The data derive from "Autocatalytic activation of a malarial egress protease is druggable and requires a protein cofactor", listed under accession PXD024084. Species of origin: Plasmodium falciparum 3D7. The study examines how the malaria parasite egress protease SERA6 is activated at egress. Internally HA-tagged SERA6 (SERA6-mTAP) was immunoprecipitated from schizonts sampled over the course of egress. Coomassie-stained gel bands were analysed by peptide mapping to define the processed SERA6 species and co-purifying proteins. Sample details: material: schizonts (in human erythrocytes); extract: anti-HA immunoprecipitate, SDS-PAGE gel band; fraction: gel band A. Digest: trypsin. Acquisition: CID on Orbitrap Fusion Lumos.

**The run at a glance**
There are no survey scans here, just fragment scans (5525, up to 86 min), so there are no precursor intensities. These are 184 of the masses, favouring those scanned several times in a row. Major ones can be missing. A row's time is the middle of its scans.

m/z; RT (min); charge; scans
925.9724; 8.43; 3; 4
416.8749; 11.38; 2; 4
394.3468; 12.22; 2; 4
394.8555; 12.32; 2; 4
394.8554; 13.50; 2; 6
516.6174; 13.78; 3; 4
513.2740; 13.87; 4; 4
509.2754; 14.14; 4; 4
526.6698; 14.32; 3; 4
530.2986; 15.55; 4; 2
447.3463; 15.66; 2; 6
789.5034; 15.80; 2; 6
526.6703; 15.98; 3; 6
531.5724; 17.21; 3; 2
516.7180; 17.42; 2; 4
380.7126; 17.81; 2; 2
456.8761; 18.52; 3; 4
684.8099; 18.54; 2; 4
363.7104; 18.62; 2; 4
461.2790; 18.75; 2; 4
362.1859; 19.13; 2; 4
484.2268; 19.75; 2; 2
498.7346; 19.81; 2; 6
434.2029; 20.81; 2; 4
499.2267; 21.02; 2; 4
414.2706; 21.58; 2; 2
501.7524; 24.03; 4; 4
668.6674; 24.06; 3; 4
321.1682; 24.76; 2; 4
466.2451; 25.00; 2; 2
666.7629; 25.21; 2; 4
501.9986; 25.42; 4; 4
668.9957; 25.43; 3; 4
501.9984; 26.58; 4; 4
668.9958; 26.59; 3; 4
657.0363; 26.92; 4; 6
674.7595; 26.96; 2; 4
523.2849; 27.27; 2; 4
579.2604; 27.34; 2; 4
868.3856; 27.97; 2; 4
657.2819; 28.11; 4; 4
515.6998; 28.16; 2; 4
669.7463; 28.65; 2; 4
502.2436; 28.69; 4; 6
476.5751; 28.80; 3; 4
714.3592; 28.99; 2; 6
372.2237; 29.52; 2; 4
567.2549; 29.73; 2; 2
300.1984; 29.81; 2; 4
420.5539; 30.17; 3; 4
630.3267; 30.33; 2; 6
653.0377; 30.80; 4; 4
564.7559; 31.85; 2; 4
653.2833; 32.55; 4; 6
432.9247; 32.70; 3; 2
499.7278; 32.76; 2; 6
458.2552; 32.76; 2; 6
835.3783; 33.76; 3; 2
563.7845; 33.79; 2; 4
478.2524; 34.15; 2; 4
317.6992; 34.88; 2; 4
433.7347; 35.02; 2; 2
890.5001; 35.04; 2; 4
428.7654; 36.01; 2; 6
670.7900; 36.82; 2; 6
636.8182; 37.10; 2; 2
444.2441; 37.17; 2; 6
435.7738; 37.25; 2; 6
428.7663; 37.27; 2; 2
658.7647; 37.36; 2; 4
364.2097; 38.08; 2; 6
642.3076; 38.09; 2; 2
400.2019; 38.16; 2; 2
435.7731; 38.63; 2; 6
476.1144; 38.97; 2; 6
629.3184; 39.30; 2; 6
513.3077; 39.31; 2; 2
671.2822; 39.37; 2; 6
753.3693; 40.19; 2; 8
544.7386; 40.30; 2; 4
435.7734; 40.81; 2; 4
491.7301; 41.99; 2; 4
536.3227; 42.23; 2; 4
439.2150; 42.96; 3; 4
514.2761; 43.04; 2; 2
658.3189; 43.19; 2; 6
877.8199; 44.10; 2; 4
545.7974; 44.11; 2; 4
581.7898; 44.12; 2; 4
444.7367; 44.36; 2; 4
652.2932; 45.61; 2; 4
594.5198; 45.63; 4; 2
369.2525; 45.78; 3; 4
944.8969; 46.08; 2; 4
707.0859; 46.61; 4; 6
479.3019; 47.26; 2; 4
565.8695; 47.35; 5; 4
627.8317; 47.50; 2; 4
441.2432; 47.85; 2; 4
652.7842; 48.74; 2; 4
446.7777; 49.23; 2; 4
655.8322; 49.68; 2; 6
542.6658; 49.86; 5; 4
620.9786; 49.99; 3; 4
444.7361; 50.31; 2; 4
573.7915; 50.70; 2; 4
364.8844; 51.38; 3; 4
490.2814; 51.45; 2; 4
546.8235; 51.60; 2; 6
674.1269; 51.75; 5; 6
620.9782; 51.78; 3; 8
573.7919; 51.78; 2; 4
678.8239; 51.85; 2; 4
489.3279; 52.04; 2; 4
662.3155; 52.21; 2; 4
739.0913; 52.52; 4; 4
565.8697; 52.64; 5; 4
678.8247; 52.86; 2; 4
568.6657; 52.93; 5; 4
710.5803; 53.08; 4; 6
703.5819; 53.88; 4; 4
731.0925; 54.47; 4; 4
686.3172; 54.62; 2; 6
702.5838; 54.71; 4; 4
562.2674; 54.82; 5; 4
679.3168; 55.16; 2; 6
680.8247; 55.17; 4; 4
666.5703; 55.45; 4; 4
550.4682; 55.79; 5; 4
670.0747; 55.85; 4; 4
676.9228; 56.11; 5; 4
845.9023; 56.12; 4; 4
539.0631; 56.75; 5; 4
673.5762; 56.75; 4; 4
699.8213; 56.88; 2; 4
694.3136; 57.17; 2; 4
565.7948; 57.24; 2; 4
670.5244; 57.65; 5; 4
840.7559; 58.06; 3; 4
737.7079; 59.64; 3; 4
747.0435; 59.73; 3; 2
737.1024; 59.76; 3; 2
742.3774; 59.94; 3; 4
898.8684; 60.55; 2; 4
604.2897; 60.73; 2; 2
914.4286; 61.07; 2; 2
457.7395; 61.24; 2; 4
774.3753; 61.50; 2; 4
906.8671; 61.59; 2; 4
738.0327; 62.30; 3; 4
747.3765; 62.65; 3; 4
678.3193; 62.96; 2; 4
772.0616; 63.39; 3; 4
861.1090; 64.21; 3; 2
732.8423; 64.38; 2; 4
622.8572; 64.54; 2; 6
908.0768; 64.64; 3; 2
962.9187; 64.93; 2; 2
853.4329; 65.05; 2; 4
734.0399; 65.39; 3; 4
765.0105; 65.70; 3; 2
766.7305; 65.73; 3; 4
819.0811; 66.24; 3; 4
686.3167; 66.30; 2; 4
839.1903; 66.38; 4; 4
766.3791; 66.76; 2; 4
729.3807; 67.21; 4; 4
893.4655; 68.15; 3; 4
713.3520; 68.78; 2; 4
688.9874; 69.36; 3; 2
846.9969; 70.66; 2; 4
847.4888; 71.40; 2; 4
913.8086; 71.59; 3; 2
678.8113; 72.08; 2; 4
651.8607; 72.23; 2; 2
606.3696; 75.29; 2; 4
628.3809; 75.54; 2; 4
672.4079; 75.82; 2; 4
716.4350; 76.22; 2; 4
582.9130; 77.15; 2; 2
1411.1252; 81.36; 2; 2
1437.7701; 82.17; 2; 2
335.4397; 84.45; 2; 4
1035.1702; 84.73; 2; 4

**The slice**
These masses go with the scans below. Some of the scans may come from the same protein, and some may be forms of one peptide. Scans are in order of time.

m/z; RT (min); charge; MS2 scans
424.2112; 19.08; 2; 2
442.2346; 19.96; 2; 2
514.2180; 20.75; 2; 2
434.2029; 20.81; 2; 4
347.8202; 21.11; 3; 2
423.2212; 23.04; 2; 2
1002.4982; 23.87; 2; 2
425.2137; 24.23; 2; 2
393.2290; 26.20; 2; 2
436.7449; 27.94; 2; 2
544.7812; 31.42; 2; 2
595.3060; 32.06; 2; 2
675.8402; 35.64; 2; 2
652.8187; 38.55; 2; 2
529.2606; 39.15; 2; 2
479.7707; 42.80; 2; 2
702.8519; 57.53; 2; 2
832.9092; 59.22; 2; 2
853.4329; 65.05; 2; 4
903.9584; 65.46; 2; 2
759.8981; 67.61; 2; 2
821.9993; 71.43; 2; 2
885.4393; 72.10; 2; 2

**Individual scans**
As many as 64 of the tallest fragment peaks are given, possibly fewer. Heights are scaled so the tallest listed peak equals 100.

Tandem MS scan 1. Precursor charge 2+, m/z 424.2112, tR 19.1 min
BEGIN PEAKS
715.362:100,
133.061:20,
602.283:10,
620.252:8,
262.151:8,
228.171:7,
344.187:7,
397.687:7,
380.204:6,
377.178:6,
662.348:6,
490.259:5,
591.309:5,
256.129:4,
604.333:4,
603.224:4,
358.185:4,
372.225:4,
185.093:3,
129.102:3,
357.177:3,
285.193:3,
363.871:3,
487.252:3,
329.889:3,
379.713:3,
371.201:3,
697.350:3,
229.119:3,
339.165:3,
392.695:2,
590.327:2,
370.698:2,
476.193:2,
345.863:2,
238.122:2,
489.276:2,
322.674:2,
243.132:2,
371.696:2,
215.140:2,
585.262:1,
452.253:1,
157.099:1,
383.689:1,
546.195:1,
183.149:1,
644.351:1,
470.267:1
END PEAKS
Candidate peptides:
  KVGSDDLN [secure]
Ions assigned:
BEGIN PEAKS
715.362:100 b7,
133.061:20 y1,
602.283:10 b6,
620.252:8 y6,
262.151:8 unassigned,
228.171:7 b2,
344.187:7 unassigned,
397.687:7 unassigned,
380.204:6 unassigned,
377.178:6 unassigned,
662.348:6 unassigned,
490.259:5 unassigned,
591.309:5 unassigned,
256.129:4 unassigned,
604.333:4 unassigned,
603.224:4 y6-NH3,
358.185:4 b7++,
372.225:4 b4,
185.093:3 unassigned,
129.102:3 int(VG-CO),
357.177:3 unassigned,
285.193:3 b3,
363.871:3 unassigned,
487.252:3 b5,
329.889:3 unassigned,
379.713:3 unassigned,
371.201:3 unassigned,
697.350:3 b7-H2O,
229.119:3 y2-NH3,
339.165:3 unassigned,
392.695:2 unassigned,
590.327:2 unassigned,
370.698:2 unassigned,
476.193:2 unassigned,
345.863:2 unassigned,
238.122:2 unassigned,
489.276:2 unassigned,
322.674:2 unassigned,
243.132:2 unassigned,
371.696:2 unassigned,
215.140:2 unassigned,
585.262:1 unassigned,
452.253:1 unassigned,
157.099:1 int(VG),
383.689:1 unassigned,
546.195:1 unassigned,
183.149:1 unassigned,
644.351:1 unassigned,
470.267:1 unassigned
END PEAKS

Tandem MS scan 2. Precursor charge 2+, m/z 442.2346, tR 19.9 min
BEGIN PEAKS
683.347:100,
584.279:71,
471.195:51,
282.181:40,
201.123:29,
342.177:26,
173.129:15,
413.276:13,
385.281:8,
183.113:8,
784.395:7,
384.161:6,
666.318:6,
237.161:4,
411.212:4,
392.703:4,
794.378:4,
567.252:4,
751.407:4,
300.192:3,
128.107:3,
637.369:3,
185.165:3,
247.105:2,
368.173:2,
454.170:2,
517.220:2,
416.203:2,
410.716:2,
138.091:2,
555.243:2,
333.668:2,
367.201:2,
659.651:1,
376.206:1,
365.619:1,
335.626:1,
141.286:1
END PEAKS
Candidate peptides:
  VTVISHNN [secure]
Ions assigned:
BEGIN PEAKS
683.347:100 y6,
584.279:71 y5,
471.195:51 y4,
282.181:40 b3-H2O,
201.123:29 b2,
342.177:26 y6++,
173.129:15 a2,
413.276:13 b4,
385.281:8 a4,
183.113:8 b2-H2O,
784.395:7 y7,
384.161:6 y3,
666.318:6 y6-NH3,
237.161:4 unassigned,
411.212:4 unassigned,
392.703:4 y7++,
794.378:4 unassigned,
567.252:4 y5-NH3,
751.407:4 b7,
300.192:3 b3,
128.107:3 unassigned,
637.369:3 b6,
185.165:3 unassigned,
247.105:2 y2,
368.173:2 unassigned,
454.170:2 y4-NH3,
517.220:2 unassigned,
416.203:2 unassigned,
410.716:2 unassigned,
138.091:2 unassigned,
555.243:2 unassigned,
333.668:2 y6-NH3++,
367.201:2 b7-H2O++,
659.651:1 unassigned,
376.206:1 b7++,
365.619:1 unassigned,
335.626:1 unassigned,
141.286:1 unassigned
END PEAKS

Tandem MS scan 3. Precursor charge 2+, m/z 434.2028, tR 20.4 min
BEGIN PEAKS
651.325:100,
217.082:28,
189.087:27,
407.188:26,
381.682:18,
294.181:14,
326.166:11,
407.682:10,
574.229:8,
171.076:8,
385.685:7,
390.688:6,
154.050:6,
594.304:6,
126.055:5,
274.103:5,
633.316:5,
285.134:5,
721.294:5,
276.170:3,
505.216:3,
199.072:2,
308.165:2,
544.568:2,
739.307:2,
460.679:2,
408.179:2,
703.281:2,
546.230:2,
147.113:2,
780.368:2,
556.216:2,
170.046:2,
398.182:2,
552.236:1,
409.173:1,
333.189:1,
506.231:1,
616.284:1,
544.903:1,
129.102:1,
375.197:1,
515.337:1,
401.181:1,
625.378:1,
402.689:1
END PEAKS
Candidate peptides:
  SEGYHFK [probable]
Ions assigned:
BEGIN PEAKS
651.325:100 y5,
217.082:28 b2,
189.087:27 a2,
407.188:26 unassigned,
381.682:18 y6-H2O++,
294.181:14 y2,
326.166:11 y5++,
407.682:10 unassigned,
574.229:8 b5,
171.076:8 unassigned,
385.685:7 unassigned,
390.688:6 y6++,
154.050:6 unassigned,
594.304:6 y4,
126.055:5 unassigned,
274.103:5 b3,
633.316:5 unassigned,
285.134:5 int(HF),
721.294:5 b6,
276.170:3 y2-H2O,
505.216:3 int(GYHF),
199.072:2 b2-H2O,
308.165:2 unassigned,
544.568:2 unassigned,
739.307:2 unassigned,
460.679:2 unassigned,
408.179:2 unassigned,
703.281:2 b6-H2O,
546.230:2 a5,
147.113:2 y1,
780.368:2 y6,
556.216:2 b5-H2O,
170.046:2 unassigned,
398.182:2 unassigned,
552.236:1 unassigned,
409.173:1 unassigned,
333.189:1 unassigned,
506.231:1 unassigned,
616.284:1 unassigned,
544.903:1 unassigned,
129.102:1 y1-H2O,
375.197:1 unassigned,
515.337:1 unassigned,
401.181:1 unassigned,
625.378:1 unassigned,
402.689:1 unassigned
END PEAKS

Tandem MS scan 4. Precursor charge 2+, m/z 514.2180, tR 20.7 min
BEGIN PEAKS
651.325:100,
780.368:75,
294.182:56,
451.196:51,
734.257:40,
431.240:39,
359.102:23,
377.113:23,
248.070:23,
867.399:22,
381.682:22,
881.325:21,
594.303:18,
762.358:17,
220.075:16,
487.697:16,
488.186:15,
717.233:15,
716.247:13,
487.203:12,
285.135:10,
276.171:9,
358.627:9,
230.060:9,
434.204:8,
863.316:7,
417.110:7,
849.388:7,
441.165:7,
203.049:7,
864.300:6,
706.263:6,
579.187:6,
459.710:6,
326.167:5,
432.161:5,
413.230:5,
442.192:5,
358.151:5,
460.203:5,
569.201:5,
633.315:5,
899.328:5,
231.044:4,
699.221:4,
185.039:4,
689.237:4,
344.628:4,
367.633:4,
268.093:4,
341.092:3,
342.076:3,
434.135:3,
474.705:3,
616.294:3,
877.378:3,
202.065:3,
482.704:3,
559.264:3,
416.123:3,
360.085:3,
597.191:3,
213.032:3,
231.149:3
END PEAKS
Relative to scan 3, this peptide measures about 160.03 Da heavier. The peaks in common include scan 3's y2, y4, y5, y5++ and y6. Shifted by that mass: scan 3's b2 to 377.113 (b3 here), b3 to 434.135 (b4 here), b5 to 734.257 (b6 here), b6 to 881.325 (b7 here).
Candidate peptides:
  C[Carbamidomethyl]SEGYHFK [secure]
Ions assigned:
BEGIN PEAKS
651.325:100 y5,
780.368:75 y6,
294.182:56 y2,
451.196:51 unassigned,
734.257:40 b6,
431.240:39 y3,
359.102:23 b3-H2O,
377.113:23 b3,
248.070:23 b2,
867.399:22 y7,
381.682:22 y6-H2O++,
881.325:21 b7,
594.303:18 y4,
762.358:17 y6-H2O,
220.075:16 a2,
487.697:16 unassigned,
488.186:15 unassigned,
717.233:15 unassigned,
716.247:13 b6-H2O,
487.203:12 unassigned,
285.135:10 int(HF),
276.171:9 y2-H2O,
358.627:9 b6-H2O++,
230.060:9 b2-H2O,
434.204:8 y7++,
863.316:7 b7-H2O,
417.110:7 unassigned,
849.388:7 y7-H2O,
441.165:7 b7++,
203.049:7 unassigned,
864.300:6 unassigned,
706.263:6 a6,
579.187:6 b5-H2O,
459.710:6 unassigned,
326.167:5 y5++,
432.161:5 b7-H2O++,
413.230:5 y3-H2O,
442.192:5 unassigned,
358.151:5 int(GYH),
460.203:5 unassigned,
569.201:5 unassigned,
633.315:5 unassigned,
899.328:5 unassigned,
231.044:4 unassigned,
699.221:4 unassigned,
185.039:4 unassigned,
689.237:4 unassigned,
344.628:4 unassigned,
367.633:4 b6++,
268.093:4 unassigned,
341.092:3 unassigned,
342.076:3 unassigned,
434.135:3 b4,
474.705:3 unassigned,
616.294:3 unassigned,
877.378:3 unassigned,
202.065:3 unassigned,
482.704:3 unassigned,
559.264:3 unassigned,
416.123:3 b4-H2O,
360.085:3 unassigned,
597.191:3 unassigned,
213.032:3 unassigned,
231.149:3 unassigned
END PEAKS

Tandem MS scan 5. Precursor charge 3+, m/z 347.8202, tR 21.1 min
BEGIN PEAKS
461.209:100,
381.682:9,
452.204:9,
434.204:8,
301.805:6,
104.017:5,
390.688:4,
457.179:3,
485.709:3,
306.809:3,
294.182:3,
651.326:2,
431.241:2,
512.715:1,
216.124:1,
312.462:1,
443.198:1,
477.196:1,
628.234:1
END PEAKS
Against scan 4, the neutral mass is about 14.02 Da heavier. The peaks in common include scan 4's y2, y3, y5 and y7++.
Candidate peptides:
  C[Propionamide]SEGYHFK [probable]
Ions assigned:
BEGIN PEAKS
461.209:100 unassigned,
381.682:9 y6-H2O++,
452.204:9 unassigned,
434.204:8 y7++,
301.805:6 unassigned,
104.017:5 unassigned,
390.688:4 y6++,
457.179:3 unassigned,
485.709:3 unassigned,
306.809:3 unassigned,
294.182:3 y2,
651.326:2 y5,
431.241:2 y3,
512.715:1 unassigned,
216.124:1 y3++,
312.462:1 unassigned,
443.198:1 unassigned,
477.196:1 unassigned,
628.234:1 unassigned
END PEAKS

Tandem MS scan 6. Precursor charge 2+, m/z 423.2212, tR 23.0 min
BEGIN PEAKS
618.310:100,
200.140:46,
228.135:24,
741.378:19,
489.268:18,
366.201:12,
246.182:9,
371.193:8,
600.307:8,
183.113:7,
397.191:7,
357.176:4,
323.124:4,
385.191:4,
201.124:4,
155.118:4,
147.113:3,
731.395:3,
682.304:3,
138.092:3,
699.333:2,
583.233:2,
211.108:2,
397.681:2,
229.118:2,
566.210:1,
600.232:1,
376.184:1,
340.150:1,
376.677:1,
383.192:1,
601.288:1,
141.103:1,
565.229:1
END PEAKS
Candidate peptides:
  NLENEVK [secure]
Ions assigned:
BEGIN PEAKS
618.310:100 y5,
200.140:46 a2,
228.135:24 b2,
741.378:19 unassigned,
489.268:18 y4,
366.201:12 y6++,
246.182:9 y2,
371.193:8 unassigned,
600.307:8 unassigned,
183.113:7 unassigned,
397.191:7 unassigned,
357.176:4 b3,
323.124:4 unassigned,
385.191:4 unassigned,
201.124:4 int(EV-CO),
155.118:4 unassigned,
147.113:3 y1,
731.395:3 y6,
682.304:3 b6-NH3,
138.092:3 unassigned,
699.333:2 b6,
583.233:2 b5-NH3,
211.108:2 b2-NH3,
397.681:2 unassigned,
229.118:2 int(EV),
566.210:1 unassigned,
600.232:1 unassigned,
376.184:1 unassigned,
340.150:1 b3-NH3,
376.677:1 unassigned,
383.192:1 unassigned,
601.288:1 y5-NH3,
141.103:1 unassigned,
565.229:1 unassigned
END PEAKS

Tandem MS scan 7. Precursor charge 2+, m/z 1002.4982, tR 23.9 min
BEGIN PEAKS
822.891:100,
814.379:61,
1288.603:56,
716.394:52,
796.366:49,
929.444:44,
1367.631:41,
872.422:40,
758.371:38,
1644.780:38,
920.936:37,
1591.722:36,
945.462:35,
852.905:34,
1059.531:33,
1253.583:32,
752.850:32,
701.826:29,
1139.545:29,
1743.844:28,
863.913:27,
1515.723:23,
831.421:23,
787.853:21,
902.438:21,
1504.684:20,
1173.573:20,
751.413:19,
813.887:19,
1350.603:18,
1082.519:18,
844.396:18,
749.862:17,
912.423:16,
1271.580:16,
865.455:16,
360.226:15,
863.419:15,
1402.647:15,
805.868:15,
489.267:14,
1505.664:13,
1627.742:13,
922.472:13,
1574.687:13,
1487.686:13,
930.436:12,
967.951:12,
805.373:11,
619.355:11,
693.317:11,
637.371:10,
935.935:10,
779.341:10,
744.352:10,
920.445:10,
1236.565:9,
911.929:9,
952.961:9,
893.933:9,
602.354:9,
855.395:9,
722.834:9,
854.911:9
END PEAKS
Candidate peptides: none found

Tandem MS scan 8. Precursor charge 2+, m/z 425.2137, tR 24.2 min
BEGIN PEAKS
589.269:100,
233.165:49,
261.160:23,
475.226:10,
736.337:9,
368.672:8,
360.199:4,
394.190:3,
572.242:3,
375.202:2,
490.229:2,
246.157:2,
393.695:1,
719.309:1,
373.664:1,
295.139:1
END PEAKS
Candidate peptides:
  LFNDNAR [secure]
Ions assigned:
BEGIN PEAKS
589.269:100 y5,
233.165:49 a2,
261.160:23 b2,
475.226:10 y4,
736.337:9 y6,
368.672:8 y6++,
360.199:4 y3,
394.190:3 unassigned,
572.242:3 y5-NH3,
375.202:2 b3,
490.229:2 b4,
246.157:2 y2,
393.695:1 unassigned,
719.309:1 y6-NH3,
373.664:1 unassigned,
295.139:1 y5++
END PEAKS

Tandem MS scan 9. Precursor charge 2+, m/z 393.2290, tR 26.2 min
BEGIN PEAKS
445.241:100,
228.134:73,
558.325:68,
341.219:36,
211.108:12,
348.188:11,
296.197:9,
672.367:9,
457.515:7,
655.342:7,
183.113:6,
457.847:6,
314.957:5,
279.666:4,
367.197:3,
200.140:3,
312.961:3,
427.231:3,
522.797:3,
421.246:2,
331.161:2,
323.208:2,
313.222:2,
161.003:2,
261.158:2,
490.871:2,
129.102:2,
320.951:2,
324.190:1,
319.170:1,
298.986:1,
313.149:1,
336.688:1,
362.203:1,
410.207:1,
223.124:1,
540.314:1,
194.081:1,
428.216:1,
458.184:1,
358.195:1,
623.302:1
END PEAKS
Candidate peptides:
  LNLPSNK [secure]
Ions assigned:
BEGIN PEAKS
445.241:100 y4,
228.134:73 b2,
558.325:68 y5,
341.219:36 b3,
211.108:12 b2-NH3,
348.188:11 y3,
296.197:9 unassigned,
672.367:9 y6,
457.515:7 unassigned,
655.342:7 y6-NH3,
183.113:6 unassigned,
457.847:6 unassigned,
314.957:5 unassigned,
279.666:4 y5++,
367.197:3 unassigned,
200.140:3 a2,
312.961:3 unassigned,
427.231:3 y4-H2O,
522.797:3 unassigned,
421.246:2 b4-NH3,
331.161:2 y3-NH3,
323.208:2 b3-H2O,
313.222:2 a3,
161.003:2 unassigned,
261.158:2 y2,
490.871:2 unassigned,
129.102:2 y1-H2O,
320.951:2 unassigned,
324.190:1 b3-NH3,
319.170:1 unassigned,
298.986:1 unassigned,
313.149:1 unassigned,
336.688:1 y6++,
362.203:1 unassigned,
410.207:1 unassigned,
223.124:1 y4++,
540.314:1 y5-H2O,
194.081:1 unassigned,
428.216:1 y4-NH3,
458.184:1 unassigned,
358.195:1 unassigned,
623.302:1 unassigned
END PEAKS

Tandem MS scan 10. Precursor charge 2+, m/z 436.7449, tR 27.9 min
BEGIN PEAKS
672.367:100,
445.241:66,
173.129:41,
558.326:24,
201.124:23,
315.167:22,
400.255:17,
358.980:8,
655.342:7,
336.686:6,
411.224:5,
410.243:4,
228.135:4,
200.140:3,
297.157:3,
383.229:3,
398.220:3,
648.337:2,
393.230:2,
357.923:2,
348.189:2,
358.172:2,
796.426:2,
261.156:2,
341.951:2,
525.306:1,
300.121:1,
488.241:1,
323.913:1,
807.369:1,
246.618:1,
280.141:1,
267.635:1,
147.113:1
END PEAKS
Against scan 9, this peptide measures about 87.03 Da heavier. Shared peaks include that scan's y2, y3, y4, y5, y6 and y6++. Moved by the same mass: scan 9's b2 to 315.167 (b3 here).
Candidate peptides:
  SLNLPSNK [secure]
Ions assigned:
BEGIN PEAKS
672.367:100 y6,
445.241:66 y4,
173.129:41 a2,
558.326:24 y5,
201.124:23 b2,
315.167:22 b3,
400.255:17 unassigned,
358.980:8 unassigned,
655.342:7 y6-NH3,
336.686:6 y6++,
411.224:5 b4-NH3,
410.243:4 b4-H2O,
228.135:4 int(LN),
200.140:3 int(LN-CO),
297.157:3 b3-H2O,
383.229:3 unassigned,
398.220:3 unassigned,
648.337:2 unassigned,
393.230:2 y7++,
357.923:2 unassigned,
348.189:2 y3,
358.172:2 unassigned,
796.426:2 unassigned,
261.156:2 y2,
341.951:2 unassigned,
525.306:1 b5,
300.121:1 unassigned,
488.241:1 unassigned,
323.913:1 unassigned,
807.369:1 unassigned,
246.618:1 unassigned,
280.141:1 unassigned,
267.635:1 unassigned,
147.113:1 y1
END PEAKS

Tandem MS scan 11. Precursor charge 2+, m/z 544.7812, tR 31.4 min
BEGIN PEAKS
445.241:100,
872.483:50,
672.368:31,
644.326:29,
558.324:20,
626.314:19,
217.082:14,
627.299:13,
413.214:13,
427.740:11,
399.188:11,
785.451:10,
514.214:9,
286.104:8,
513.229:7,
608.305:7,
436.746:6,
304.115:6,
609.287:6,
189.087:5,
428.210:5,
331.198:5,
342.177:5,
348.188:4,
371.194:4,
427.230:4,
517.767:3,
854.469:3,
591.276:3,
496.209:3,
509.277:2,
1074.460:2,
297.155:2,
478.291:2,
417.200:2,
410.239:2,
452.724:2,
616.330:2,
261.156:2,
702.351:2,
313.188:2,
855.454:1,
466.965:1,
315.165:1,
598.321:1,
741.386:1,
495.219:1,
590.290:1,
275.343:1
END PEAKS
Against scan 10, this peptide measures about 216.07 Da heavier. Recurring here: scan 10's y2, y3, y4, y5 and y6. Moved by the same mass: that scan's b2 to 417.200 (b4 here).
Candidate peptides:
  SESLNLPSNK [secure]
Ions assigned:
BEGIN PEAKS
445.241:100 y4,
872.483:50 y8,
672.368:31 y6,
644.326:29 b6,
558.324:20 y5,
626.314:19 b6-H2O,
217.082:14 b2,
627.299:13 b6-NH3,
413.214:13 unassigned,
427.740:11 y8-H2O++,
399.188:11 b4-H2O,
785.451:10 y7,
514.214:9 b5-NH3,
286.104:8 b3-H2O,
513.229:7 b5-H2O,
608.305:7 unassigned,
436.746:6 y8++,
304.115:6 b3,
609.287:6 unassigned,
189.087:5 a2,
428.210:5 y4-NH3,
331.198:5 unassigned,
342.177:5 unassigned,
348.188:4 y3,
371.194:4 unassigned,
427.230:4 y4-H2O,
517.767:3 unassigned,
854.469:3 y8-H2O,
591.276:3 unassigned,
496.209:3 unassigned,
509.277:2 unassigned,
1074.460:2 unassigned,
297.155:2 int(SLN-H2O),
478.291:2 unassigned,
417.200:2 b4,
410.239:2 unassigned,
452.724:2 unassigned,
616.330:2 a6,
261.156:2 y2,
702.351:2 unassigned,
313.188:2 unassigned,
855.454:1 y8-NH3,
466.965:1 unassigned,
315.165:1 int(SLN),
598.321:1 unassigned,
741.386:1 unassigned,
495.219:1 unassigned,
590.290:1 unassigned,
275.343:1 unassigned
END PEAKS

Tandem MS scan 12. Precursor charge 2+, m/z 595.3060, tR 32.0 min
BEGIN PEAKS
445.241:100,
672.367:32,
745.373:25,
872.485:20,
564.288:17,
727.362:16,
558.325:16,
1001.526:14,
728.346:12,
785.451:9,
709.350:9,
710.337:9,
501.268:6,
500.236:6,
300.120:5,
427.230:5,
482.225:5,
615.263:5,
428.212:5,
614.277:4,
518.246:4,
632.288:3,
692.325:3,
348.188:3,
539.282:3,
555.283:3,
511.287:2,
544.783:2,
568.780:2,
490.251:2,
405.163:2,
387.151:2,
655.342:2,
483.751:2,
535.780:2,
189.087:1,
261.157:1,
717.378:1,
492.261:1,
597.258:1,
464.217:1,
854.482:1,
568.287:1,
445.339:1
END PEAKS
Relative to scan 11, the neutral mass is about 101.05 Da heavier. The peaks in common include scan 11's y2, y3, y4, y5, y6, y7 and y8. Shifted by that mass: scan 11's b3 to 405.163 (b4 here), b4 to 518.246 (b5 here), b6 to 745.373 (b7 here).
Candidate peptides:
  TSESLNLPSNK [secure]
Ions assigned:
BEGIN PEAKS
445.241:100 y4,
672.367:32 y6,
745.373:25 b7,
872.485:20 y8,
564.288:17 unassigned,
727.362:16 b7-H2O,
558.325:16 y5,
1001.526:14 y9,
728.346:12 b7-NH3,
785.451:9 y7,
709.350:9 unassigned,
710.337:9 unassigned,
501.268:6 y9++,
500.236:6 b5-H2O,
300.120:5 b3-H2O,
427.230:5 y4-H2O,
482.225:5 unassigned,
615.263:5 b6-NH3,
428.212:5 y4-NH3,
614.277:4 b6-H2O,
518.246:4 b5,
632.288:3 b6,
692.325:3 unassigned,
348.188:3 y3,
539.282:3 unassigned,
555.283:3 unassigned,
511.287:2 unassigned,
544.783:2 y10++,
568.780:2 unassigned,
490.251:2 a5,
405.163:2 b4,
387.151:2 b4-H2O,
655.342:2 y6-NH3,
483.751:2 unassigned,
535.780:2 y10-H2O++,
189.087:1 b2,
261.157:1 y2,
717.378:1 a7,
492.261:1 y9-H2O++,
597.258:1 unassigned,
464.217:1 unassigned,
854.482:1 unassigned,
568.287:1 unassigned,
445.339:1 unassigned
END PEAKS

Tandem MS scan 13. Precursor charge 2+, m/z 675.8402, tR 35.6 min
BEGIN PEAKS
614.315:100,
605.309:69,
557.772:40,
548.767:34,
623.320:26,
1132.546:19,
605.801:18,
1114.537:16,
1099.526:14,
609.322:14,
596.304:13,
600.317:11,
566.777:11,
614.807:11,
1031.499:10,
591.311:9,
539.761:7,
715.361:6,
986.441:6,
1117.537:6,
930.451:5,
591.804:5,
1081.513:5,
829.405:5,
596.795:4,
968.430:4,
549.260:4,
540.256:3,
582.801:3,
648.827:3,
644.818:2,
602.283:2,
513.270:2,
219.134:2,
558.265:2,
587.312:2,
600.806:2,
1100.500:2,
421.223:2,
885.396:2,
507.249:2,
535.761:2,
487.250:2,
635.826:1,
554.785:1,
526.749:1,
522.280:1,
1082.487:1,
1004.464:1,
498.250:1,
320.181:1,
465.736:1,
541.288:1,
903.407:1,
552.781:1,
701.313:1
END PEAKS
Against scan 1, this peptide measures about 503.26 Da heavier. Recurring here: that scan's b5, b6 and b7.
Candidate peptides:
  KVGSDDLNTTTIS [secure]
Ions assigned:
BEGIN PEAKS
614.315:100 b12-H2O++,
605.309:69 unassigned,
557.772:40 b11-H2O++,
548.767:34 unassigned,
623.320:26 b12++,
1132.546:19 b11,
605.801:18 unassigned,
1114.537:16 b11-H2O,
1099.526:14 unassigned,
609.322:14 unassigned,
596.304:13 unassigned,
600.317:11 unassigned,
566.777:11 b11++,
614.807:11 b12-NH3++,
1031.499:10 b10,
591.311:9 unassigned,
539.761:7 unassigned,
715.361:6 b7,
986.441:6 unassigned,
1117.537:6 unassigned,
930.451:5 b9,
591.804:5 unassigned,
1081.513:5 unassigned,
829.405:5 b8,
596.795:4 unassigned,
968.430:4 unassigned,
549.260:4 unassigned,
540.256:3 unassigned,
582.801:3 unassigned,
648.827:3 unassigned,
644.818:2 unassigned,
602.283:2 b6,
513.270:2 unassigned,
219.134:2 y2,
558.265:2 b11-NH3++,
587.312:2 unassigned,
600.806:2 unassigned,
1100.500:2 unassigned,
421.223:2 unassigned,
885.396:2 unassigned,
507.249:2 b10-H2O++,
535.761:2 unassigned,
487.250:2 b5,
635.826:1 unassigned,
554.785:1 unassigned,
526.749:1 unassigned,
522.280:1 y5,
1082.487:1 unassigned,
1004.464:1 unassigned,
498.250:1 unassigned,
320.181:1 y3,
465.736:1 unassigned,
541.288:1 unassigned,
903.407:1 unassigned,
552.781:1 unassigned,
701.313:1 unassigned
END PEAKS

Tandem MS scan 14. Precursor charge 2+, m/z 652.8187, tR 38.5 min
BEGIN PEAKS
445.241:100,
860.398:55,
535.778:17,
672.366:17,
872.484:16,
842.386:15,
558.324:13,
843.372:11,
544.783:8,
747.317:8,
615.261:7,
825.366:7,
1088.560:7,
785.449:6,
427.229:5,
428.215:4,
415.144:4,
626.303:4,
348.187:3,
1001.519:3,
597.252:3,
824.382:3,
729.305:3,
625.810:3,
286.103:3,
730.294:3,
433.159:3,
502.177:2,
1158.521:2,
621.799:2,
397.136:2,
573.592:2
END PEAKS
Relative to scan 12, the neutral mass is about 115.03 Da heavier. The peaks in common include that scan's y3, y4, y5, y6, y7, y8, y9 and y10++. Shifted by that mass: that scan's b6 to 747.317 (b7 here), b7 to 860.398 (b8 here).
Candidate peptides:
  DTSESLNLPSNK [secure]
Ions assigned:
BEGIN PEAKS
445.241:100 y4,
860.398:55 b8,
535.778:17 y10-H2O++,
672.366:17 y6,
872.484:16 y8,
842.386:15 b8-H2O,
558.324:13 y5,
843.372:11 b8-NH3,
544.783:8 y10++,
747.317:8 b7,
615.261:7 b6-H2O,
825.366:7 unassigned,
1088.560:7 y10,
785.449:6 y7,
427.229:5 y4-H2O,
428.215:4 y4-NH3,
415.144:4 b4-H2O,
626.303:4 unassigned,
348.187:3 y3,
1001.519:3 y9,
597.252:3 unassigned,
824.382:3 unassigned,
729.305:3 b7-H2O,
625.810:3 unassigned,
286.103:3 b3-H2O,
730.294:3 b7-NH3,
433.159:3 b4,
502.177:2 b5-H2O,
1158.521:2 b11,
621.799:2 unassigned,
397.136:2 unassigned,
573.592:2 unassigned
END PEAKS

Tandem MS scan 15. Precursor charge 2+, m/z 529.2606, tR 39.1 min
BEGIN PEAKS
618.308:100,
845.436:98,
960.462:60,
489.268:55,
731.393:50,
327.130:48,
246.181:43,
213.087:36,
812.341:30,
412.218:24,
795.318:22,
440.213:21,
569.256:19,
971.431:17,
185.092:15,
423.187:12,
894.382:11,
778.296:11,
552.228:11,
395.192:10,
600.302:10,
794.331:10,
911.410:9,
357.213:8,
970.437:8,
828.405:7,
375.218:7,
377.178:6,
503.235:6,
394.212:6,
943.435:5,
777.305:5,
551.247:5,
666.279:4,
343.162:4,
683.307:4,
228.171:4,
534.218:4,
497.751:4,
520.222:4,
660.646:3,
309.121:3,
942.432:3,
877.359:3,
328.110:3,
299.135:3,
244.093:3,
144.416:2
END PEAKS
Relative to scan 6, this peptide measures about 212.08 Da heavier. The peaks in common include that scan's y2, y4, y5 and y6. Shifted by that mass: scan 6's b2 to 440.213 (b4 here), b3 to 569.256 (b5 here), b6 to 911.410 (b8 here).
Candidate peptides:
  PDNLENEVK [secure]
Ions assigned:
BEGIN PEAKS
618.308:100 y5,
845.436:98 y7,
960.462:60 y8,
489.268:55 y4,
731.393:50 y6,
327.130:48 b3,
246.181:43 y2,
213.087:36 b2,
812.341:30 b7,
412.218:24 a4,
795.318:22 b7-NH3,
440.213:21 b4,
569.256:19 b5,
971.431:17 unassigned,
185.092:15 a2,
423.187:12 b4-NH3,
894.382:11 b8-NH3,
778.296:11 unassigned,
552.228:11 b5-NH3,
395.192:10 unassigned,
600.302:10 y5-H2O,
794.331:10 b7-H2O,
911.410:9 b8,
357.213:8 y3-H2O,
970.437:8 unassigned,
828.405:7 y7-NH3,
375.218:7 unassigned,
377.178:6 unassigned,
503.235:6 unassigned,
394.212:6 unassigned,
943.435:5 y8-NH3,
777.305:5 unassigned,
551.247:5 b5-H2O,
666.279:4 b6-NH3,
343.162:4 int(DNL),
683.307:4 unassigned,
228.171:4 y2-H2O,
534.218:4 unassigned,
497.751:4 unassigned,
520.222:4 unassigned,
660.646:3 unassigned,
309.121:3 b3-H2O,
942.432:3 unassigned,
877.359:3 unassigned,
328.110:3 unassigned,
299.135:3 a3,
244.093:3 int(EN),
144.416:2 unassigned
END PEAKS

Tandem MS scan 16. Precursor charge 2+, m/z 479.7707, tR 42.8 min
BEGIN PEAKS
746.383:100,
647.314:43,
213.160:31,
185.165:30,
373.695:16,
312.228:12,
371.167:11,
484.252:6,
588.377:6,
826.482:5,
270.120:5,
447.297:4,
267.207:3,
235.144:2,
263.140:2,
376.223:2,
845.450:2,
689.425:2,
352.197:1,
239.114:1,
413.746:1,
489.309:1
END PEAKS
Candidate peptides:
  LVVYITHN [secure]
Ions assigned:
BEGIN PEAKS
746.383:100 y6,
647.314:43 y5,
213.160:31 b2,
185.165:30 a2,
373.695:16 y6++,
312.228:12 b3,
371.167:11 y3,
484.252:6 y4,
588.377:6 b5,
826.482:5 b7,
270.120:5 y2,
447.297:4 unassigned,
267.207:3 unassigned,
235.144:2 int(VY-CO),
263.140:2 int(VY),
376.223:2 int(VYI),
845.450:2 y7,
689.425:2 b6,
352.197:1 int(ITH),
239.114:1 int(TH),
413.746:1 b7++,
489.309:1 unassigned
END PEAKS

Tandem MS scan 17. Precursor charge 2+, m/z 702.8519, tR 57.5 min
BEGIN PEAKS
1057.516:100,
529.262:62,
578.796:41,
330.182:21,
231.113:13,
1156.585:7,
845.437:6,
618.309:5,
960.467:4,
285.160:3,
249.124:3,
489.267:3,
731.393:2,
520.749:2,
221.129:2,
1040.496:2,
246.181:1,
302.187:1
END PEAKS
Relative to scan 15, the neutral mass is about 347.18 Da heavier. Recurring here: that scan's y2, y4, y5, y6, y7 and y8.
Candidate peptides:
  FTVPDNLENEVK [secure]
Ions assigned:
BEGIN PEAKS
1057.516:100 y9,
529.262:62 y9++,
578.796:41 y10++,
330.182:21 b3-H2O,
231.113:13 b2-H2O,
1156.585:7 y10,
845.437:6 y7,
618.309:5 y5,
960.467:4 y8,
285.160:3 unassigned,
249.124:3 b2,
489.267:3 y4,
731.393:2 y6,
520.749:2 y9-NH3++,
221.129:2 a2,
1040.496:2 y9-NH3,
246.181:1 y2,
302.187:1 unassigned
END PEAKS

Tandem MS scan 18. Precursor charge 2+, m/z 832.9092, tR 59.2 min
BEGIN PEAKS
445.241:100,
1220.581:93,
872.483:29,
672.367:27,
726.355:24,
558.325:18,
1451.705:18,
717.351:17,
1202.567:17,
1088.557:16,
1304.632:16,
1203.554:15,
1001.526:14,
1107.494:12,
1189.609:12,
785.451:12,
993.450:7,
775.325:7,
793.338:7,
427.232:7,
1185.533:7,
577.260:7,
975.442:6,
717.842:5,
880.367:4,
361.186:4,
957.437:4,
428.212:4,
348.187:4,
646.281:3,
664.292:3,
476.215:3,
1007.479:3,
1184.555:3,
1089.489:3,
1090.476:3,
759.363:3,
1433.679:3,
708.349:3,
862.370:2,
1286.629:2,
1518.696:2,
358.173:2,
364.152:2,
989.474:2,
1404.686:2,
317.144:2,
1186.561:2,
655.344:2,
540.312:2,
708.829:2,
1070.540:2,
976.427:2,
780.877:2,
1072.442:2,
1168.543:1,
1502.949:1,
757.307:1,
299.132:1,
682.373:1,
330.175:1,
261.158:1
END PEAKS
Compared with scan 14, the neutral mass is about 360.18 Da heavier. Shared peaks include that scan's y3, y4, y5, y6, y7, y8, y9 and y10. Moved by the same mass: scan 14's b4 to 793.338 (b7 here), b7 to 1107.494 (b10 here), b8 to 1220.581 (b11 here), b11 to 1518.696 (b14 here).
Candidate peptides:
  NVFDTSESLNLPSNK [secure]
Ions assigned:
BEGIN PEAKS
445.241:100 y4,
1220.581:93 b11,
872.483:29 y8,
672.367:27 y6,
726.355:24 y13++,
558.325:18 y5,
1451.705:18 y13,
717.351:17 y13-H2O++,
1202.567:17 b11-H2O,
1088.557:16 y10,
1304.632:16 y12,
1203.554:15 b11-NH3,
1001.526:14 y9,
1107.494:12 b10,
1189.609:12 y11,
785.451:12 y7,
993.450:7 b9,
775.325:7 b7-H2O,
793.338:7 b7,
427.232:7 y4-H2O,
1185.533:7 unassigned,
577.260:7 b5,
975.442:6 b9-H2O,
717.842:5 y13-NH3++,
880.367:4 b8,
361.186:4 b3,
957.437:4 unassigned,
428.212:4 y4-NH3,
348.187:4 y3,
646.281:3 b6-H2O,
664.292:3 b6,
476.215:3 b4,
1007.479:3 unassigned,
1184.555:3 unassigned,
1089.489:3 b10-H2O,
1090.476:3 b10-NH3,
759.363:3 unassigned,
1433.679:3 y13-H2O,
708.349:3 unassigned,
862.370:2 unassigned,
1286.629:2 y12-H2O,
1518.696:2 b14,
358.173:2 unassigned,
364.152:2 int(FDT),
989.474:2 unassigned,
1404.686:2 unassigned,
317.144:2 unassigned,
1186.561:2 unassigned,
655.344:2 y6-NH3,
540.312:2 y5-H2O,
708.829:2 unassigned,
1070.540:2 y10-H2O,
976.427:2 b9-NH3,
780.877:2 unassigned,
1072.442:2 unassigned,
1168.543:1 unassigned,
1502.949:1 unassigned,
757.307:1 unassigned,
299.132:1 unassigned,
682.373:1 unassigned,
330.175:1 y3-H2O,
261.158:1 y2
END PEAKS

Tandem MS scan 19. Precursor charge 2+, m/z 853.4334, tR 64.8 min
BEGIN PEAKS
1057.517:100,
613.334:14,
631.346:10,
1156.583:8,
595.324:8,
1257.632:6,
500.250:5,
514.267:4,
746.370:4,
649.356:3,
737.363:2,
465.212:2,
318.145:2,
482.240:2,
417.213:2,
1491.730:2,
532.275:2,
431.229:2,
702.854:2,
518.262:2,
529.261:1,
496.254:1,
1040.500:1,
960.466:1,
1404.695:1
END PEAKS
Against scan 17, this peptide measures about 301.16 Da heavier. Shared peaks include scan 17's y8, y9, y9++ and y10.
Candidate peptides:
  TISFTVPDNLENEVK [probable]
Ions assigned:
BEGIN PEAKS
1057.517:100 y9,
613.334:14 unassigned,
631.346:10 b6-H2O,
1156.583:8 y10,
595.324:8 unassigned,
1257.632:6 y11,
500.250:5 unassigned,
514.267:4 unassigned,
746.370:4 y13++,
649.356:3 b6,
737.363:2 y13-H2O++,
465.212:2 unassigned,
318.145:2 unassigned,
482.240:2 unassigned,
417.213:2 unassigned,
1491.730:2 y13,
532.275:2 b5-H2O,
431.229:2 b4-H2O,
702.854:2 y12++,
518.262:2 unassigned,
529.261:1 y9++,
496.254:1 unassigned,
1040.500:1 unassigned,
960.466:1 y8,
1404.695:1 y12
END PEAKS

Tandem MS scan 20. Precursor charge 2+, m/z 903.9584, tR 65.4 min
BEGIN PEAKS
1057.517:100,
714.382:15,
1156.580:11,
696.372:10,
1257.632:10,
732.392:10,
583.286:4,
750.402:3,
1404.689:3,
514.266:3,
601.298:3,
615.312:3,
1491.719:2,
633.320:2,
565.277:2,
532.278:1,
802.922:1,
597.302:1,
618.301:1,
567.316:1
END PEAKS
Relative to scan 19, the neutral mass is about 101.05 Da heavier. The peaks in common include that scan's y9, y10, y11, y12 and y13. Moved by the same mass: that scan's b6 to 750.402 (b7 here).
Candidate peptides:
  TTISFTVPDNLENEVK [probable]
Ions assigned:
BEGIN PEAKS
1057.517:100 y9,
714.382:15 unassigned,
1156.580:11 y10,
696.372:10 unassigned,
1257.632:10 y11,
732.392:10 b7-H2O,
583.286:4 unassigned,
750.402:3 b7,
1404.689:3 y12,
514.266:3 unassigned,
601.298:3 unassigned,
615.312:3 unassigned,
1491.719:2 y13,
633.320:2 b6-H2O,
565.277:2 unassigned,
532.278:1 b5-H2O,
802.922:1 y14++,
597.302:1 unassigned,
618.301:1 y5,
567.316:1 unassigned
END PEAKS

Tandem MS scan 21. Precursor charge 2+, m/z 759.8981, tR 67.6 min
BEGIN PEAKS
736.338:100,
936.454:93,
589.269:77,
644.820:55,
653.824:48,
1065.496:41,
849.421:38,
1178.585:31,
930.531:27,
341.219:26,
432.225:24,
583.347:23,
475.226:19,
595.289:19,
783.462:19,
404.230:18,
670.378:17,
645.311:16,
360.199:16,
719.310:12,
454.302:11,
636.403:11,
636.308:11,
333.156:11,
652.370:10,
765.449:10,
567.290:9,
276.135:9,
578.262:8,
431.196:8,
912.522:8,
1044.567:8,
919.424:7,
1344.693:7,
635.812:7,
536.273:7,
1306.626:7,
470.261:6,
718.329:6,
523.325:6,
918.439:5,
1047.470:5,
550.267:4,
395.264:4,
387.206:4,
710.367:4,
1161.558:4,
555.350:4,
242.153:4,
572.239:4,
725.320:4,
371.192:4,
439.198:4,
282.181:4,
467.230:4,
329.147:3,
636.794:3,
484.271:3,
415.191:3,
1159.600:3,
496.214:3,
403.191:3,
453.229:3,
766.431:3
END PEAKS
Relative to scan 8, this peptide measures about 669.37 Da heavier. The peaks in common include scan 8's y3, y4, y5 and y6. Shifted by that mass: that scan's b2 to 930.531 (b8 here), b3 to 1044.567 (b9 here), b4 to 1159.600 (b10 here).
Candidate peptides:
  VIQLESLFNDNAR [secure]
Ions assigned:
BEGIN PEAKS
736.338:100 y6,
936.454:93 y8,
589.269:77 y5,
644.820:55 y11-H2O++,
653.824:48 y11++,
1065.496:41 y9,
849.421:38 y7,
1178.585:31 y10,
930.531:27 b8,
341.219:26 b3,
432.225:24 unassigned,
583.347:23 b5,
475.226:19 y4,
595.289:19 unassigned,
783.462:19 b7,
404.230:18 unassigned,
670.378:17 b6,
645.311:16 y11-NH3++,
360.199:16 y3,
719.310:12 y6-NH3,
454.302:11 b4,
636.403:11 unassigned,
636.308:11 unassigned,
333.156:11 unassigned,
652.370:10 b6-H2O,
765.449:10 b7-H2O,
567.290:9 unassigned,
276.135:9 unassigned,
578.262:8 unassigned,
431.196:8 unassigned,
912.522:8 b8-H2O,
1044.567:8 b9,
919.424:7 y8-NH3,
1344.693:7 b12,
635.812:7 unassigned,
536.273:7 unassigned,
1306.626:7 unassigned,
470.261:6 unassigned,
718.329:6 y6-H2O,
523.325:6 unassigned,
918.439:5 y8-H2O,
1047.470:5 unassigned,
550.267:4 unassigned,
395.264:4 unassigned,
387.206:4 unassigned,
710.367:4 y12++,
1161.558:4 y10-NH3,
555.350:4 a5,
242.153:4 unassigned,
572.239:4 y5-NH3,
725.320:4 unassigned,
371.192:4 int(QLE),
439.198:4 unassigned,
282.181:4 unassigned,
467.230:4 unassigned,
329.147:3 unassigned,
636.794:3 unassigned,
484.271:3 unassigned,
415.191:3 unassigned,
1159.600:3 b10,
496.214:3 unassigned,
403.191:3 unassigned,
453.229:3 unassigned,
766.431:3 b7-NH3
END PEAKS

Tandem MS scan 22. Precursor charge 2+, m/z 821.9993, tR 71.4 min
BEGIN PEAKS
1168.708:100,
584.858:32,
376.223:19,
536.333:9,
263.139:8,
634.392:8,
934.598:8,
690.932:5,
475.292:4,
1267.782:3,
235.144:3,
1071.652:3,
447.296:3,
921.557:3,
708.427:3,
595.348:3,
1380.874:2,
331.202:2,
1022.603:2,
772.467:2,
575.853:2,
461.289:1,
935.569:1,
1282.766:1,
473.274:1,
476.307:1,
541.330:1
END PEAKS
Candidate peptides:
  VYLVPHILIYALTK [secure]
Ions assigned:
BEGIN PEAKS
1168.708:100 y10,
584.858:32 y10++,
376.223:19 b3,
536.333:9 y9++,
263.139:8 b2,
634.392:8 y11++,
934.598:8 y8,
690.932:5 y12++,
475.292:4 b4,
1267.782:3 y11,
235.144:3 a2,
1071.652:3 y9,
447.296:3 a4,
921.557:3 unassigned,
708.427:3 y6,
595.348:3 y5,
1380.874:2 y12,
331.202:2 unassigned,
1022.603:2 unassigned,
772.467:2 y13++,
575.853:2 y10-H2O++,
461.289:1 int(PHIL),
935.569:1 b8,
1282.766:1 b11,
473.274:1 int(YLVP),
476.307:1 unassigned,
541.330:1 unassigned
END PEAKS

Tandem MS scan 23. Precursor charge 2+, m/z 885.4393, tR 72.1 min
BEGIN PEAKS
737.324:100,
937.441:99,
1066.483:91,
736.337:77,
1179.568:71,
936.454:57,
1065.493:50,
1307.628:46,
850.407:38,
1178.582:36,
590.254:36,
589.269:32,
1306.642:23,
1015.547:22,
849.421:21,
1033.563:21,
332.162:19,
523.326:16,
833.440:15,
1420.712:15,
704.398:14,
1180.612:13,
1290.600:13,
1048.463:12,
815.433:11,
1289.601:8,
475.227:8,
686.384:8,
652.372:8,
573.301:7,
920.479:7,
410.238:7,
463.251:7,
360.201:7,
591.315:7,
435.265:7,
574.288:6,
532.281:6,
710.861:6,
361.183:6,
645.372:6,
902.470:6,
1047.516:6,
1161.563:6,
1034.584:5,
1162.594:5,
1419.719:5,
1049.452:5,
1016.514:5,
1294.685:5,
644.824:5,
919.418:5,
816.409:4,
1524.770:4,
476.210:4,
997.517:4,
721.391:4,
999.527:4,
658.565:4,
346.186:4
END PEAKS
Candidate peptides:
  YSVIQLESLFN[Deamidated]DNAR [uncertain]
  YSVIQLESLFNDN[Deamidated]AR [uncertain]
Ions assigned (first sequence):
BEGIN PEAKS
737.324:100 y6,
937.441:99 y8,
1066.483:91 y9,
736.337:77 unassigned,
1179.568:71 y10,
936.454:57 unassigned,
1065.493:50 unassigned,
1307.628:46 y11,
850.407:38 y7,
1178.582:36 unassigned,
590.254:36 y5,
589.269:32 unassigned,
1306.642:23 unassigned,
1015.547:22 b9-H2O,
849.421:21 unassigned,
1033.563:21 b9,
332.162:19 b3-H2O,
523.326:16 unassigned,
833.440:15 b7,
1420.712:15 y12,
704.398:14 b6,
1180.612:13 unassigned,
1290.600:13 y11-NH3,
1048.463:12 y9-H2O,
815.433:11 b7-H2O,
1289.601:8 unassigned,
475.227:8 y4,
686.384:8 b6-H2O,
652.372:8 unassigned,
573.301:7 b5-H2O,
920.479:7 b8,
410.238:7 unassigned,
463.251:7 b4,
360.201:7 y3,
591.315:7 b5,
435.265:7 a4,
574.288:6 b5-NH3,
532.281:6 unassigned,
710.861:6 y12++,
361.183:6 unassigned,
645.372:6 unassigned,
902.470:6 b8-H2O,
1047.516:6 unassigned,
1161.563:6 y10-H2O,
1034.584:5 unassigned,
1162.594:5 unassigned,
1419.719:5 unassigned,
1049.452:5 y9-NH3,
1016.514:5 unassigned,
1294.685:5 unassigned,
644.824:5 unassigned,
919.418:5 unassigned,
816.409:4 b7-NH3,
1524.770:4 unassigned,
476.210:4 unassigned,
997.517:4 unassigned,
721.391:4 unassigned,
999.527:4 unassigned,
658.565:4 unassigned,
346.186:4 unassigned
END PEAKS

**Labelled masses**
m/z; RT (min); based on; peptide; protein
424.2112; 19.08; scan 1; KVGSDDLN; SERA6
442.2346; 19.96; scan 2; VTVISHNN; SERA6
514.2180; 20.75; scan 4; C[Carbamidomethyl]SEGYHFK; SERA6
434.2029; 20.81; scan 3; SEGYHFK; SERA6
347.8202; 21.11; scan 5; C[Propionamide]SEGYHFK; SERA6
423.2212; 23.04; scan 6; NLENEVK; SERA6
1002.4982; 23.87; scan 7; unknown; -
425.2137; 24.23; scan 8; LFNDNAR; SERA6
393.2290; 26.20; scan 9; LNLPSNK; SERA6
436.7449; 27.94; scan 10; SLNLPSNK; SERA6
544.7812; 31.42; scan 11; SESLNLPSNK; SERA6
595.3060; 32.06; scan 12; TSESLNLPSNK; SERA6
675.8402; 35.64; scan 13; KVGSDDLNTTTIS; SERA6
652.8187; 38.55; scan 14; DTSESLNLPSNK; SERA6
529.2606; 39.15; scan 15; PDNLENEVK; SERA6
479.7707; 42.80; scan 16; LVVYITHN; SERA6
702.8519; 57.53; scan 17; FTVPDNLENEVK; SERA6
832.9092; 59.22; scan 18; NVFDTSESLNLPSNK; SERA6
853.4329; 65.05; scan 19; TISFTVPDNLENEVK; SERA6
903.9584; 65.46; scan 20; TTISFTVPDNLENEVK; SERA6
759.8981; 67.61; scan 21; VIQLESLFNDNAR; SERA6
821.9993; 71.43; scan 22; VYLVPHILIYALTK; SERA6
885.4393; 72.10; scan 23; YSVIQLESLFN[Deamidated]DNAR (site uncertain); SERA6

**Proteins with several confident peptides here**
- Scans 1, 2, 3, 4, 5, 6, 8, 9, 10, 11, 12, 13, 14, 15, 16, 17, 18, 19, 20, 21, 22 and 23: 21 peptides of Serine-repeat antigen protein 6 (SERA6, Q9TY96). These scans cover residues 27-34, 52-91, 196-224 and 237-252 of its 1031 residues.